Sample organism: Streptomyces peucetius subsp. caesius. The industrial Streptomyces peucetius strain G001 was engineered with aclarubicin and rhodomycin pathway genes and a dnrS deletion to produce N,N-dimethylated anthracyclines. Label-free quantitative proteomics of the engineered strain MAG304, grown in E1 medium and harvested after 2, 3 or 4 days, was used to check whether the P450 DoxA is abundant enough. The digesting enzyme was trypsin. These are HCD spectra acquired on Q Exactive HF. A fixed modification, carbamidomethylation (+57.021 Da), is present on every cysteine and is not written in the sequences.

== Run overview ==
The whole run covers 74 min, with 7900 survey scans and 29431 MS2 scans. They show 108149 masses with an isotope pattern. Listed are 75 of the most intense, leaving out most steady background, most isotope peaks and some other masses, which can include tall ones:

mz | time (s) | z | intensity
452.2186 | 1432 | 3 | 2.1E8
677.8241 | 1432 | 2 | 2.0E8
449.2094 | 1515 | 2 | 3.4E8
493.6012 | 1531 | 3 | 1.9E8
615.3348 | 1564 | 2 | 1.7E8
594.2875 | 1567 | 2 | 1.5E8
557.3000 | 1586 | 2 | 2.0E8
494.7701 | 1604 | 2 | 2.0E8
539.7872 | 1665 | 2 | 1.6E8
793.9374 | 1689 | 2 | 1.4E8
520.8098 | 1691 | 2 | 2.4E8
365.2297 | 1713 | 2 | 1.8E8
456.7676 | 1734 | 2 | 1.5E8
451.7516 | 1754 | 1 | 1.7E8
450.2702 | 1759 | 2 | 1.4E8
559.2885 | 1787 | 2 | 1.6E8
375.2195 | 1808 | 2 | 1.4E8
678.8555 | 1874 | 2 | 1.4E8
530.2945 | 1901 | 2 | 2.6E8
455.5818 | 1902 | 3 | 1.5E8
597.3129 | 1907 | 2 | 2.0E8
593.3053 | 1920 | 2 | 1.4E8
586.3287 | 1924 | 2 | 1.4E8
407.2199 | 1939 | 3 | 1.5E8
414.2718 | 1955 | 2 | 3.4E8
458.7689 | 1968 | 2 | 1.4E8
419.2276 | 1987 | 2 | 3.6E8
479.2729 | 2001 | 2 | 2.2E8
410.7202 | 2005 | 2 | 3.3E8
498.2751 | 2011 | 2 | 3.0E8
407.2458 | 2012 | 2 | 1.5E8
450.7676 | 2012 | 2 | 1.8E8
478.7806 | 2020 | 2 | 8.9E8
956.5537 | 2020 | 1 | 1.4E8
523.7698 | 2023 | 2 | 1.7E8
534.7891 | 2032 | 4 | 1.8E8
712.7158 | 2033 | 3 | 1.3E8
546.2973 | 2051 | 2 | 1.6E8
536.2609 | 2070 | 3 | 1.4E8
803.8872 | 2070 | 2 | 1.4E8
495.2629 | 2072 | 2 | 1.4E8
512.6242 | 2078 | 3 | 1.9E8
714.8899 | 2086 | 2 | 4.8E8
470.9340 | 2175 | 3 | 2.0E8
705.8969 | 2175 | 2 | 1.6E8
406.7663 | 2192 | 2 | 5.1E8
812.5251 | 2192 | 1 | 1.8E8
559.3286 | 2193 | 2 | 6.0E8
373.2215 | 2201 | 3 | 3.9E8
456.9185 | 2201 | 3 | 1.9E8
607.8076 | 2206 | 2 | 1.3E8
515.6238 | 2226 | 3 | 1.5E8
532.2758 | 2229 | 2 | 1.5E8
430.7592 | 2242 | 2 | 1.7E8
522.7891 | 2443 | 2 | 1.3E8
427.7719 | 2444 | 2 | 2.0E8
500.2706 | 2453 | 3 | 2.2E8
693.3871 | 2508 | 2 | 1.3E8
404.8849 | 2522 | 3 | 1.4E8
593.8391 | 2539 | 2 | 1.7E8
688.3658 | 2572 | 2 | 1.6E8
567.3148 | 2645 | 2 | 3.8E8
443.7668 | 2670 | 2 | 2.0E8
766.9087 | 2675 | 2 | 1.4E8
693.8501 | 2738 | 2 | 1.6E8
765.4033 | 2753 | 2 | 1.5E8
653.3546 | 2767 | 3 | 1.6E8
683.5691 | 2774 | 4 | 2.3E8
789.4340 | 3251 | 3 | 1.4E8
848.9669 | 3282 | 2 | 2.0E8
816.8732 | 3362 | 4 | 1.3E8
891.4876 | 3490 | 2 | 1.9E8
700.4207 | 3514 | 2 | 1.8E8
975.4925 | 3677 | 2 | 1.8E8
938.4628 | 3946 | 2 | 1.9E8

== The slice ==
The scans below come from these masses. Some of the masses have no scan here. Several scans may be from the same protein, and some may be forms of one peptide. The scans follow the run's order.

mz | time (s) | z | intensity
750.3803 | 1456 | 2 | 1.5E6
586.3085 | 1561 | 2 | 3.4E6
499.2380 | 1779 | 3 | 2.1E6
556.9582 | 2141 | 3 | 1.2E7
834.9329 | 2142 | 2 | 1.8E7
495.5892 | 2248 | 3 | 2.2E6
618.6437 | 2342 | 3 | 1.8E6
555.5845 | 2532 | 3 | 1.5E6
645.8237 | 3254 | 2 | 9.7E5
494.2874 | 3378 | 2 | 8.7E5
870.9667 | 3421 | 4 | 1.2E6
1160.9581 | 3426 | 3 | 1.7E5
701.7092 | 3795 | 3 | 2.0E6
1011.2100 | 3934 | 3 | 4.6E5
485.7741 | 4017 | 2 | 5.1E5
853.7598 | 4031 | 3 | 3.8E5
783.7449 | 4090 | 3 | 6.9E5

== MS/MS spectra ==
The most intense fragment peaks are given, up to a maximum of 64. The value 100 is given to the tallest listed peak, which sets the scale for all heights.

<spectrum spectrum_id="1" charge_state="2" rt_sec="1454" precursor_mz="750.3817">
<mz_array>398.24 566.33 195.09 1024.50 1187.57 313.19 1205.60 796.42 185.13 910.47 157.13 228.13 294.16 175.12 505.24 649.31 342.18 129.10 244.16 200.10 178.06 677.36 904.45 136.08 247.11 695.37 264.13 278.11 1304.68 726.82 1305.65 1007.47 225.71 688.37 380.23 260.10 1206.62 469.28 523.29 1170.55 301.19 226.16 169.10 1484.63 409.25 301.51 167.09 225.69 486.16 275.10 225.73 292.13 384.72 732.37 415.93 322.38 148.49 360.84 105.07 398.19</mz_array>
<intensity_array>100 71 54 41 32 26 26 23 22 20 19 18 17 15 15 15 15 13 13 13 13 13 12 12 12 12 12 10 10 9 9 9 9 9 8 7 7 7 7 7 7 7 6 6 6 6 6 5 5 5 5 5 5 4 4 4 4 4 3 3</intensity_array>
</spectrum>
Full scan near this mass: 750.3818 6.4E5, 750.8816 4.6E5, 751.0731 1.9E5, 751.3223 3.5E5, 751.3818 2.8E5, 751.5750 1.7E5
Possible identities:
  IAQYNNTEPAPGPK: 99%
Fragment annotation: 244.16 is y2; 301.19 is y3; 398.24 is y4; 469.28 is y5; 566.33 is y6; 695.37 is y7; 796.42 is y8; 910.47 is y9; 1024.50 is y10; 1187.57 is y11; 185.13 is b2; 313.19 is b3; 129.10 is y1-H2O; 226.16 is y2-H2O; 380.23 is y4-H2O; 677.36 is y7-H2O; 1170.55 is y11-NH3; 649.31 is y12-H2O^2; 157.13 is a2; 169.10 is int. PA; 200.10 is int. AQ; 264.13 is int. QY-CO; 278.11 is int. YN; 292.13 is int. QY; 136.08 is immonium Y

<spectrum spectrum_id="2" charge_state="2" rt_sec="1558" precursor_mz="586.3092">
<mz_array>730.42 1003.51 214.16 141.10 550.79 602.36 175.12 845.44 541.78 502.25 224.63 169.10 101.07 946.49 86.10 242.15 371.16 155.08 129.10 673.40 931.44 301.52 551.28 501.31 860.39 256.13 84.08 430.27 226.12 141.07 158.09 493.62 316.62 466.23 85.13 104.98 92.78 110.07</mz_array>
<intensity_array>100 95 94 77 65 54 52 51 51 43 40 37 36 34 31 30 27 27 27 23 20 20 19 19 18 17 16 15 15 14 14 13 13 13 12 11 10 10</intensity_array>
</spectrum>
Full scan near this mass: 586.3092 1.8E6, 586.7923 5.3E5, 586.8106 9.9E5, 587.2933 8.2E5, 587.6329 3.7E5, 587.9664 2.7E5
Possible identities:
  APGTDGATAAALR: 99%
Fragment annotation: 175.12 is y1; 430.27 is y4; 501.31 is y5; 602.36 is y6; 673.40 is y7; 730.42 is y8; 845.44 is y9; 946.49 is y10; 1003.51 is y11; 502.25 is y11^2; 550.79 is y12^2; 169.10 is b2; 226.12 is b3; 158.09 is y1-NH3; 541.78 is y12-H2O^2; 141.10 is a2; 155.08 is int. PG; 256.13 is int. PGT; 371.16 is int. PGTD; 86.10 is immonium L/I

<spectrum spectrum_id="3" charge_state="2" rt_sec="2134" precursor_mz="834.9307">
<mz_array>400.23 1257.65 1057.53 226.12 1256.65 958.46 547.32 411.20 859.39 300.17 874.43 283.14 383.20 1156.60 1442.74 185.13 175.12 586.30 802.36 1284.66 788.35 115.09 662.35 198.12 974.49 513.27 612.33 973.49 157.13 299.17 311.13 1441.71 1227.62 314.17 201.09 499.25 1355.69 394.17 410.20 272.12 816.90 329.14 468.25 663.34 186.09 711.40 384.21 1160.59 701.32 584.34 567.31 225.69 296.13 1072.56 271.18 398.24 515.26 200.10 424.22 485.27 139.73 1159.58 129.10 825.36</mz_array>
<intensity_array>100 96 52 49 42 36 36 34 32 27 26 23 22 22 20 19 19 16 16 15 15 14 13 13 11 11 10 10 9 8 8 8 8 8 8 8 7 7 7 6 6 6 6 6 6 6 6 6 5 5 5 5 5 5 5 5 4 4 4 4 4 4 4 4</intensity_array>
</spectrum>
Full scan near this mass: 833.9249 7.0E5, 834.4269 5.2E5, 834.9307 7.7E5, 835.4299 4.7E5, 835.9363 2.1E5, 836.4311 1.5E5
Possible identities:
  LAEAGAVVVASDADPQR: 99%
Fragment annotation: 175.12 is y1; 400.23 is y3; 515.26 is y4; 586.30 is y5; 701.32 is y6; 788.35 is y7; 859.39 is y8; 958.46 is y9; 1057.53 is y10; 1156.60 is y11; 1284.66 is y13; 1355.69 is y14; 185.13 is b2; 314.17 is b3; 513.27 is b6; 612.33 is b7; 711.40 is b8; 383.20 is y3-NH3; 424.22 is b5-H2O; 157.13 is a2; 485.27 is a6; 584.34 is a7; 198.12 is int. PQ-CO; 200.10 is int. AGA; 201.09 is int. AE; 226.12 is int. PQ; 272.12 is int. AEA; 299.17 is int. AGAV; 329.14 is int. AEAG

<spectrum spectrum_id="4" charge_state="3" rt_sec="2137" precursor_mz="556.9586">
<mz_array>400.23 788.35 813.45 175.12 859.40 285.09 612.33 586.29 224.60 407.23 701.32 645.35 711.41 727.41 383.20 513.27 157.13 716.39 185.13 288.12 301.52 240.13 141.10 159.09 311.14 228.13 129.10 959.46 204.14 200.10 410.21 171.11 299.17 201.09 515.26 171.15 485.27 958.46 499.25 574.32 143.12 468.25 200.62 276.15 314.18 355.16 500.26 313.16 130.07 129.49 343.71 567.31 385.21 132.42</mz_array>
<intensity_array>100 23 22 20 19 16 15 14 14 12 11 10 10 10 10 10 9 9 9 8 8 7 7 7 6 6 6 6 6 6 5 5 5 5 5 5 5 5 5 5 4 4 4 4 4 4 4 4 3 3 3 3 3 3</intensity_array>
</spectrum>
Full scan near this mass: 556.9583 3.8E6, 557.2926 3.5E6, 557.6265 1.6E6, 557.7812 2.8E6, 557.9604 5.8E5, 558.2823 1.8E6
The same neutral mass as scan 3, in a different charge state and at about the same time. The peaks in common include that scan's y1, y3, y4, y5, y6, y7, y8 and y9.
Possible identities:
  LAEAGAVVVASDADPQR: 99%
Fragment annotation: 175.12 is y1; 400.23 is y3; 200.62 is y3^2; 515.26 is y4; 586.29 is y5; 701.32 is y6; 788.35 is y7; 859.40 is y8; 958.46 is y9; 185.13 is b2; 385.21 is b4; 513.27 is b6; 612.33 is b7; 711.41 is b8; 383.20 is y3-NH3; 157.13 is a2; 485.27 is a6; 143.12 is int. AV-CO; 171.11 is int. AV; 200.10 is int. AGA; 201.09 is int. AE; 228.13 is int. GAV; 299.17 is int. AGAV; 959.46 is y9+i

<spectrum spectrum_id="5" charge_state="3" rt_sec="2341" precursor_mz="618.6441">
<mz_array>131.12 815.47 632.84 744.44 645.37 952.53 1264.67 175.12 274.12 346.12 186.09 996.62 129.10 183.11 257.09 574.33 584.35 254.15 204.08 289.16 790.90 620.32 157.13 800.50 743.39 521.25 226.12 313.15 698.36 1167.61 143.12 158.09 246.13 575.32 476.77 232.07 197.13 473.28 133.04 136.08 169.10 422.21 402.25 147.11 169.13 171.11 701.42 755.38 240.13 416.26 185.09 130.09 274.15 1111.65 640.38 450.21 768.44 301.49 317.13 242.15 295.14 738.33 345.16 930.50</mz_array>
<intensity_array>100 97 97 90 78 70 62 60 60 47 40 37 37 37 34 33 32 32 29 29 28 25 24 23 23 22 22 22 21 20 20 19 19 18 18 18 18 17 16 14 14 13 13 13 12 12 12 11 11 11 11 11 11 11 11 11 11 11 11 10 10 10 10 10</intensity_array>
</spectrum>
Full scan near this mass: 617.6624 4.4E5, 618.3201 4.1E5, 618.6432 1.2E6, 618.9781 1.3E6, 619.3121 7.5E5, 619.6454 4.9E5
Possible identities:
  LCANMPSQHAVATALGGR: 99%
Fragment annotation: 175.12 is y1; 289.16 is y3; 402.25 is y4; 473.28 is y5; 574.33 is y6; 645.37 is y7; 744.44 is y8; 815.47 is y9; 952.53 is y10; 476.77 is y10^2; 1167.61 is y12; 1264.67 is y13; 632.84 is y13^2; 698.36 is y14^2; 755.38 is y15^2; 790.90 is y16^2; 274.12 is b2; 345.16 is b3; 158.09 is y1-NH3; 246.13 is a2; 143.12 is int. AV-CO; 171.11 is int. AV; 185.09 is int. PS; 186.09 is int. AN; 204.08 is int. CA-CO; 232.07 is int. CA; 242.15 is int. AVA; 295.14 is int. PSQ-H2O; 313.15 is int. PSQ; 317.13 is int. ANM; 346.12 is int. CAN; 450.21 is int. PSQH; 521.25 is int. PSQHA; 620.32 is int. PSQHAV; 133.04 is immonium C(cam)

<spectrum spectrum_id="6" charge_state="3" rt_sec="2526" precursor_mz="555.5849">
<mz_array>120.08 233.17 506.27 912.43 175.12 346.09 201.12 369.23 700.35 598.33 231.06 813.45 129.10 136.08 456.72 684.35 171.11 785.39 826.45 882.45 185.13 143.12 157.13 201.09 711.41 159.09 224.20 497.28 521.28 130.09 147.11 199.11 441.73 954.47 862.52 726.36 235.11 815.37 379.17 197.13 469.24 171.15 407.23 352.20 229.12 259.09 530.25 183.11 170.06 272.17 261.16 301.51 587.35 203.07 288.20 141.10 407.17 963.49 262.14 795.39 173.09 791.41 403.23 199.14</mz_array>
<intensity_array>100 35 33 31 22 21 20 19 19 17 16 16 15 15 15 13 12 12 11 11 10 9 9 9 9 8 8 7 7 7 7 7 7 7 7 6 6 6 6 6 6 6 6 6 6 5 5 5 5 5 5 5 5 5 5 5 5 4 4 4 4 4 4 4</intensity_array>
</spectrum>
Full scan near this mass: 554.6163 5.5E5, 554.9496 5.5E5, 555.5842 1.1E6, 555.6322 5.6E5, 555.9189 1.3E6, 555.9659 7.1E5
Possible identities:
  FLDDDFPDGHPYAR: 99%
Fragment annotation: 175.12 is y1; 506.27 is y4; 700.35 is y6; 815.37 is y7; 912.43 is y8; 456.72 is y8^2; 530.25 is y9^2; 261.16 is b2; 233.17 is a2; 346.09 is int. DDD; 407.17 is int. PDGH; 120.08 is immonium F; 136.08 is immonium Y

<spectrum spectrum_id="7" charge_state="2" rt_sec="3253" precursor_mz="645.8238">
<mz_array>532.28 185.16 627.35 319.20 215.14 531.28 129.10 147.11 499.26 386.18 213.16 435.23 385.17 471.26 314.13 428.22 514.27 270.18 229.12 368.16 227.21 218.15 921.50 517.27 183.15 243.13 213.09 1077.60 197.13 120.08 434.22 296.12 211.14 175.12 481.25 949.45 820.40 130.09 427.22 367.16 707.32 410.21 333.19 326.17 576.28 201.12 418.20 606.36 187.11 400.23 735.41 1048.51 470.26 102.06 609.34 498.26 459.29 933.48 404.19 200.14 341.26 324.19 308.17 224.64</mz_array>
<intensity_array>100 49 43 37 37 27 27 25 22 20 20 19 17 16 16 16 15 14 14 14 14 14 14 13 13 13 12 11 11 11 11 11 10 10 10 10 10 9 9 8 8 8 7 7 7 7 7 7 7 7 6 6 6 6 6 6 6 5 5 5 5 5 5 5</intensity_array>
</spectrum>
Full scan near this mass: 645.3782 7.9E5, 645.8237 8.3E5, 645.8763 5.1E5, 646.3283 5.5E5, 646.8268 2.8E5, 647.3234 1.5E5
Possible identities:
  EIVELMDQWK: 99%
Fragment annotation: 147.11 is y1; 333.19 is y2; 576.28 is y4; 707.32 is y5; 820.40 is y6; 949.45 is y7; 1048.51 is y8; 243.13 is b2; 129.10 is y1-H2O; 130.09 is y1-NH3; 324.19 is b3-H2O; 102.06 is a1; 215.14 is a2
Probably co-isolated: LVGVSVEFLQAK, charge 2, m/z 645.38; its peaks: 213.16 is b2; 218.15 is y2; 270.18 is b3; 459.29 is y4; 606.36 is y5; 735.41 is y6; 921.50 is y8; 1077.60 is y10

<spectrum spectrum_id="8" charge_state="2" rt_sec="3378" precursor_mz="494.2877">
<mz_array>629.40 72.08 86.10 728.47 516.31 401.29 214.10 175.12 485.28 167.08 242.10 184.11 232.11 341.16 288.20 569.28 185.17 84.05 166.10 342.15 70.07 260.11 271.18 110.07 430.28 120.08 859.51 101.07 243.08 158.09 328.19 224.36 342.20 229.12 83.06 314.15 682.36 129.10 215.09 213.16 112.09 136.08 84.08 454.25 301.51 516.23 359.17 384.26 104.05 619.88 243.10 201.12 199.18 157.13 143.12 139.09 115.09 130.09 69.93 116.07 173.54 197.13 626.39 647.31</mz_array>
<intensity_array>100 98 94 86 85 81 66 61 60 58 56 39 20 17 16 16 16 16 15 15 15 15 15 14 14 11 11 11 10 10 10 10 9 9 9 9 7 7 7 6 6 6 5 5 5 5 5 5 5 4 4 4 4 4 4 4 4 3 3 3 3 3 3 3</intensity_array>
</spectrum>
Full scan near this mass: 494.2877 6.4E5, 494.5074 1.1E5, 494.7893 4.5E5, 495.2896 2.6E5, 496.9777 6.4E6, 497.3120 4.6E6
Possible identities:
  QMVLDLLR: 99%
Fragment annotation: 175.12 is y1; 288.20 is y2; 401.29 is y3; 516.31 is y4; 629.40 is y5; 728.47 is y6; 859.51 is y7; 260.11 is b2; 359.17 is b3; 158.09 is y1-NH3; 271.18 is y2-NH3; 384.26 is y3-NH3; 242.10 is b2-H2O; 243.08 is b2-NH3; 341.16 is b3-H2O; 342.15 is b3-NH3; 454.25 is b4-H2O; 569.28 is b5-H2O; 682.36 is b6-H2O; 101.07 is a1; 232.11 is a2; 485.28 is p-H2O^2; 185.17 is int. VL-CO; 201.12 is int. LD-CO; 213.16 is int. VL; 229.12 is int. LD; 328.19 is int. VLD; 342.20 is int. LDL; 72.08 is immonium V; 84.05 is immonium Q-NH3; 86.10 is immonium L/I; 104.05 is immonium M; 112.09 is immonium R-NH3

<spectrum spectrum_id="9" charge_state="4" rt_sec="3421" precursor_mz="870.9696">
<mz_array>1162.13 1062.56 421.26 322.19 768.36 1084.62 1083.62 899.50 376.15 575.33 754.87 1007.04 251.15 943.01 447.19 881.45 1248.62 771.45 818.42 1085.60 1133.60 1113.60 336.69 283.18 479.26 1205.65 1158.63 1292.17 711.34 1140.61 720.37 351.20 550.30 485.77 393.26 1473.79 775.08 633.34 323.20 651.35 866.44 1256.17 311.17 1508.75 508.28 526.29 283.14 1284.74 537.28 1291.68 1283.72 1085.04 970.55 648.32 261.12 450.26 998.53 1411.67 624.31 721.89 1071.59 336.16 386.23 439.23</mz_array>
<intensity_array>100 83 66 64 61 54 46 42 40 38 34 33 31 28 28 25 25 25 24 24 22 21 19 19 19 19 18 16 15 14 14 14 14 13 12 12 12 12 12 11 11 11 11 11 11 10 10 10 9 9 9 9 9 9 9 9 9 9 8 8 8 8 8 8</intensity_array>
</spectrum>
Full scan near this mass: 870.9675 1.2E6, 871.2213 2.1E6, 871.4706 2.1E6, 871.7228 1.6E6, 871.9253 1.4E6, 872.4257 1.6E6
Possible identities:
  IHAVPGPVQATSPGGVQSPARPPVWLLGSSGFSAR: 99%
Fragment annotation: 537.28 is y5; 624.31 is y6; 711.34 is y7; 768.36 is y8; 881.45 is y9; 1473.79 is y14; 943.01 is y18^2; 1007.04 is y19^2; 1113.60 is y22^2; 1162.13 is y23^2; 775.08 is y23^3; 1205.65 is y24^2; 1256.17 is y25^2; 1291.68 is y26^2; 251.15 is b2; 322.19 is b3; 421.26 is b4; 575.33 is b6; 336.69 is b7^2; 771.45 is b8; 386.23 is b8^2; 899.50 is b9; 450.26 is b9^2; 970.55 is b10; 485.77 is b10^2; 1071.59 is b11; 1158.63 is b12; 998.53 is y19-NH3^2; 1140.61 is b12-H2O; 393.26 is a4; 311.17 is int. PGGV; 351.20 is int. VPGP; 439.23 is int. PGGVQ; 479.26 is int. PGPVQ; 550.30 is int. PGPVQA

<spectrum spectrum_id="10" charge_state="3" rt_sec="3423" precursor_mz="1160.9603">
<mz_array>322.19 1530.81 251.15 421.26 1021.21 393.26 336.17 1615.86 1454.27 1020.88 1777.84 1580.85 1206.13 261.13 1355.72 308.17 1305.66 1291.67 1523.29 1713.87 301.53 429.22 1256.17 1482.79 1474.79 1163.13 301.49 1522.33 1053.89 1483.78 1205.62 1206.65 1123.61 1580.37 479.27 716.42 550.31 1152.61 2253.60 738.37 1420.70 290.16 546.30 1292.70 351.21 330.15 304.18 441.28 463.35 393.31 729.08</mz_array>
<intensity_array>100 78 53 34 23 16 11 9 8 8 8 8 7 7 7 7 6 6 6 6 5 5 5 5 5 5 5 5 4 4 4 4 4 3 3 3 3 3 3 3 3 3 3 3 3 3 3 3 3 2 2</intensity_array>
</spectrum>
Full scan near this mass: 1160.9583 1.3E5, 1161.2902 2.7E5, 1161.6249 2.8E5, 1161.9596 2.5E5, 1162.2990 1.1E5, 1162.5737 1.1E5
The same neutral mass as scan 9, in a different charge state and at about the same time. The peaks in common include scan 9's b2, b3, b4, y24^2, y25^2 and y26^2.
Possible identities:
  IHAVPGPVQATSPGGVQSPARPPVWLLGSSGFSAR: 60%
Fragment annotation: 1205.62 is y24^2; 1256.17 is y25^2; 1291.67 is y26^2; 1355.72 is y27^2; 1530.81 is y31^2; 1580.37 is y32^2; 1615.86 is y33^2; 251.15 is b2; 322.19 is b3; 421.26 is b4; 304.18 is b3-H2O; 393.26 is a4; 308.17 is int. HAV; 351.21 is int. VPGP; 1206.13 is y24^2+i

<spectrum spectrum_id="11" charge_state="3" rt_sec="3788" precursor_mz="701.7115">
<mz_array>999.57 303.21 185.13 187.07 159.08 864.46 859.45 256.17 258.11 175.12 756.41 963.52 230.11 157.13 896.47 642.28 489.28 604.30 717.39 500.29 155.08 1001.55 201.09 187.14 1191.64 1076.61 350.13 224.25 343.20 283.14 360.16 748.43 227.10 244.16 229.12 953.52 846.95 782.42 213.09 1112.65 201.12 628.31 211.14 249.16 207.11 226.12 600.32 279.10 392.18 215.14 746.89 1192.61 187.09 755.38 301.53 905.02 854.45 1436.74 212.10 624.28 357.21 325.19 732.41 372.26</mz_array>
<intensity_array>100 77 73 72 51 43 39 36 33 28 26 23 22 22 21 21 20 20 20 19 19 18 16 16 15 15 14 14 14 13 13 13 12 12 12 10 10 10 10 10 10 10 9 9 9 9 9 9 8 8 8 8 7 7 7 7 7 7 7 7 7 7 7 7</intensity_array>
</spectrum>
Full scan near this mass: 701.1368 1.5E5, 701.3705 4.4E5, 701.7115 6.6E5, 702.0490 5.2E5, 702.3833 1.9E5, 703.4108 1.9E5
Possible identities:
  DAAYDLLTQIPGITCVKPK: 90%
Fragment annotation: 244.16 is y2; 372.26 is y3; 732.41 is y6; 999.57 is y9; 500.29 is y9^2; 1112.65 is y10; 187.07 is b2; 258.11 is b3; 159.08 is a2; 230.11 is a3; 325.19 is int. LTQ-H2O; 343.20 is int. LTQ; 350.13 is int. AYD; 392.18 is int. YDL
Probably co-isolated: IAAEPGAGPFDLVFIDADKR, charge 3, m/z 701.37; its peaks: 175.12 is y1; 185.13 is b2; 256.17 is b3; 303.21 is y2; 489.28 is y4; 604.30 is y5; 717.39 is y6; 864.46 is y7; 1076.61 is y9; 1191.64 is y10

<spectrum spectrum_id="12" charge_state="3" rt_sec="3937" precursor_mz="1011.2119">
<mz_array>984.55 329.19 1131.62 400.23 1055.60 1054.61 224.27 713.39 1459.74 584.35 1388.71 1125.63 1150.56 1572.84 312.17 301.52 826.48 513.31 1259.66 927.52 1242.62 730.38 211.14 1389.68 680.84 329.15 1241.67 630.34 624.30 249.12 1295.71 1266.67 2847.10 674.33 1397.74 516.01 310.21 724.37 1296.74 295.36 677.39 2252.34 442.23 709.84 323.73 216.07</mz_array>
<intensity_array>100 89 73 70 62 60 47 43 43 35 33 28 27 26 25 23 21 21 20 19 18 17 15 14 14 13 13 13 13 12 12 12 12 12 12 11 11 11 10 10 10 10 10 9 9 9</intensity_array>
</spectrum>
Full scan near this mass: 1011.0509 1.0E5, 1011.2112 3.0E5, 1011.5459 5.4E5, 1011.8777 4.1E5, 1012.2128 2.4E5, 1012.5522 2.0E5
Possible identities:
  LGSGGVM(ox)LPNHAPLVIAEQFGTLEALAPGR: 99%
Fragment annotation: 329.19 is y3; 400.23 is y4; 513.31 is y5; 584.35 is y6; 713.39 is y7; 826.48 is y8; 927.52 is y9; 984.55 is y10; 1131.62 is y11; 1259.66 is y12; 630.34 is y12^2; 1388.71 is y13; 1459.74 is y14; 1150.56 is b12; 624.30 is b13^2; 680.84 is b14^2; 730.38 is b15^2; 1572.84 is b16; 312.17 is y3-NH3; 1241.67 is y12-H2O; 1242.62 is y12-NH3; 211.14 is int. LP; 310.21 is int. PLV; 442.23 is int. IAEQ

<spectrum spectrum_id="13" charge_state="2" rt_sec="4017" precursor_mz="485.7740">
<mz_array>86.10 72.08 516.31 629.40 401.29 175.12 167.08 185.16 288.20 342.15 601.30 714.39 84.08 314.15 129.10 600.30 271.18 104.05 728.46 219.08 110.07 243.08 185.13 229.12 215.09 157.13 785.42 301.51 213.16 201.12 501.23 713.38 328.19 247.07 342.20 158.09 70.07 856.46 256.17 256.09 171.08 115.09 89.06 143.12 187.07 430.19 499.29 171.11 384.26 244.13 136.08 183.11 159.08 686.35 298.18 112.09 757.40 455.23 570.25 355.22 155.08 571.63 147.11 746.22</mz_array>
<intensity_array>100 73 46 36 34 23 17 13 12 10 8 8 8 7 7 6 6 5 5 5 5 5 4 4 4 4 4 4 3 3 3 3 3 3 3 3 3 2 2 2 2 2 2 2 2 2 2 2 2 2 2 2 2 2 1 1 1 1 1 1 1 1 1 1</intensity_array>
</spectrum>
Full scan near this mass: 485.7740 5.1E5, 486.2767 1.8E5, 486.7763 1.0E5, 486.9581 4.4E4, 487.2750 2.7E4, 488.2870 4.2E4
Against scan 8, this peptide measures about 17.03 Da lighter. Shared peaks include scan 8's y1, y2, y3, y4, y5 and y6. Moved by the same mass: scan 8's b2 to 243.08, b3 to 342.15.
Possible identities:
  (pyro)-QMVLDLLR: 99%
Fragment annotation: 175.12 is y1; 288.20 is y2; 401.29 is y3; 516.31 is y4; 629.40 is y5; 728.46 is y6; 243.08 is b2; 342.15 is b3; 455.23 is b4; 570.25 is b5; 158.09 is y1-NH3; 271.18 is y2-NH3; 384.26 is y3-NH3; 499.29 is y4-NH3; 215.09 is a2; 314.15 is a3; 185.16 is int. VL-CO; 201.12 is int. LD-CO; 213.16 is int. VL; 229.12 is int. LD; 328.19 is int. VLD; 72.08 is immonium V; 86.10 is immonium L/I; 104.05 is immonium M; 112.09 is immonium R-NH3

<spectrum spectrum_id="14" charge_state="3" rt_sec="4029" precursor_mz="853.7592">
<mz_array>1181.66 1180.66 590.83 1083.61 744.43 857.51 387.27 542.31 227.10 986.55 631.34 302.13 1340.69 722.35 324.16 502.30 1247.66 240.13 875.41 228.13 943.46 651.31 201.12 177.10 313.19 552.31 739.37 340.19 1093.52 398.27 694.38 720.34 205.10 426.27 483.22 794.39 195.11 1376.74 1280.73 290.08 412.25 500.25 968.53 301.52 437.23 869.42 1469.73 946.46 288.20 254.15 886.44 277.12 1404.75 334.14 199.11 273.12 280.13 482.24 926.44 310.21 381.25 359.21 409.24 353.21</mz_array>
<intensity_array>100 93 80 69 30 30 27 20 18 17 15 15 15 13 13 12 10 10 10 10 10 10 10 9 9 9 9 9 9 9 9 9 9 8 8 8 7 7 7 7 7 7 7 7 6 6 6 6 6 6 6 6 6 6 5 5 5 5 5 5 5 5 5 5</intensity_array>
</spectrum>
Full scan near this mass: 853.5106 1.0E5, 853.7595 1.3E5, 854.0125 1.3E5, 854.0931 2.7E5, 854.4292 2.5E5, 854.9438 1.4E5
Possible identities:
  LNTGNPAAFGFECPPEILEDVLR: 99%
Fragment annotation: 288.20 is y2; 387.27 is y3; 502.30 is y4; 631.34 is y5; 744.43 is y6; 857.51 is y7; 986.55 is y8; 1083.61 is y9; 542.31 is y9^2; 1180.66 is y10; 590.83 is y10^2; 1340.69 is y11; 1469.73 is y12; 946.46 is y16^2; 228.13 is b2; 500.25 is b5; 739.37 is b8; 886.44 is b9; 943.46 is b10; 968.53 is y8-H2O; 482.24 is b5-H2O; 483.22 is b5-NH3; 651.31 is b7-NH3; 722.35 is b8-NH3; 869.42 is b9-NH3; 926.44 is b10-NH3; 177.10 is int. FG-CO; 195.11 is int. PP; 199.11 is int. PE-CO; 205.10 is int. FG; 227.10 is int. PE; 240.13 is int. PAA; 273.12 is int. NTG; 277.12 is int. FE; 290.08 is int. EC; 324.16 is int. PPE; 334.14 is int. GFE; 340.19 is int. PEI; 1181.66 is y10+i

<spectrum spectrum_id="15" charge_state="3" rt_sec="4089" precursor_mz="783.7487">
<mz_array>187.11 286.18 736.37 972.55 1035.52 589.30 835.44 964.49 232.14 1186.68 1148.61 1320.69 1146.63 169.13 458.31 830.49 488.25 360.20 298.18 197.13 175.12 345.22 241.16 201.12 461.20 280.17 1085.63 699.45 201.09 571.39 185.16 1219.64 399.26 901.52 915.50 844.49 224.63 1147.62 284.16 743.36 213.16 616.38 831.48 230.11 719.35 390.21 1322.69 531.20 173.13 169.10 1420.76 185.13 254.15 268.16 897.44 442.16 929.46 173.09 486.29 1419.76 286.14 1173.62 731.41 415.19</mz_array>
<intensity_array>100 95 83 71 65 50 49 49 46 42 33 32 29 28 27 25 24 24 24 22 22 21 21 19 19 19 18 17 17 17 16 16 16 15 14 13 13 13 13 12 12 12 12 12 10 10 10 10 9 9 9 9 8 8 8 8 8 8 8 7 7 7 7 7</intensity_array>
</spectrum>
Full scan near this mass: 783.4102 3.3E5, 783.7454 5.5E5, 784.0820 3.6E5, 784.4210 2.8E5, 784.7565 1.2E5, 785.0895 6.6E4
Possible identities:
  ISTVTQPAYEIGSTAMQLLLGR: 90%
Fragment annotation: 175.12 is y1; 232.14 is y2; 345.22 is y3; 458.31 is y4; 571.39 is y5; 699.45 is y6; 830.49 is y7; 1146.63 is y11; 201.12 is b2; 284.16 is b3-H2O; 173.13 is a2

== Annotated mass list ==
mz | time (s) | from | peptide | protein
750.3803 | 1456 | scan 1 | IAQYNNTEPAPGPK | -
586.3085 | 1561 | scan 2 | APGTDGATAAALR | LLM class flavin-dependent oxidoreductase (A0ABY6I935)
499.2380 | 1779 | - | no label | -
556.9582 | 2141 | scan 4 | LAEAGAVVVASDADPQR | -
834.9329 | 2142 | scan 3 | LAEAGAVVVASDADPQR | -
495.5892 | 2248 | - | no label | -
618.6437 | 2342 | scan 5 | LCANMPSQHAVATALGGR | alanine transaminase (A0ABY6IAT2)
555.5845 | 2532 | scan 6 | FLDDDFPDGHPYAR | LLM class flavin-dependent oxidoreductase (A0ABY6I935)
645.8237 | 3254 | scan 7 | EIVELMDQWK | -
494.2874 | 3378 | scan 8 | QMVLDLLR | alanine transaminase (A0ABY6IAT2)
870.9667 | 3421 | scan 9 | IHAVPGPVQATSPGGVQSPARPPVWLLGSSGFSAR | LLM class flavin-dependent oxidoreductase (A0ABY6I935)
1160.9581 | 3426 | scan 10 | IHAVPGPVQATSPGGVQSPARPPVWLLGSSGFSAR (uncertain) | LLM class flavin-dependent oxidoreductase (A0ABY6I935), if the peptide is right
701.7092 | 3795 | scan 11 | DAAYDLLTQIPGITCVKPK | alanine transaminase (A0ABY6IAT2)
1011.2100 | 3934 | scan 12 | LGSGGVM(ox)LPNHAPLVIAEQFGTLEALAPGR | LLM class flavin-dependent oxidoreductase (A0ABY6I935)
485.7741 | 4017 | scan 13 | (pyro)-QMVLDLLR | alanine transaminase (A0ABY6IAT2)
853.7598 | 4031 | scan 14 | LNTGNPAAFGFECPPEILEDVLR | alanine transaminase (A0ABY6IAT2)
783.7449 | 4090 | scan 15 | ISTVTQPAYEIGSTAMQLLLGR | -

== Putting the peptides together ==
- Scans 2, 6, 9 and 12: 4 peptides of LLM class flavin-dependent oxidoreductase (OGH68_12825, A0ABY6I935). These scans cover residues 92-121, 129-141 and 163-211 of its 367 residues. Scan 10 may belong here too.
- Scans 5, 8, 11, 13 and 14: 4 peptides of alanine transaminase (OGH68_23330, A0ABY6IAT2). These scans cover residues 37-59, 274-291, 309-327 and 348-355 of its 403 residues.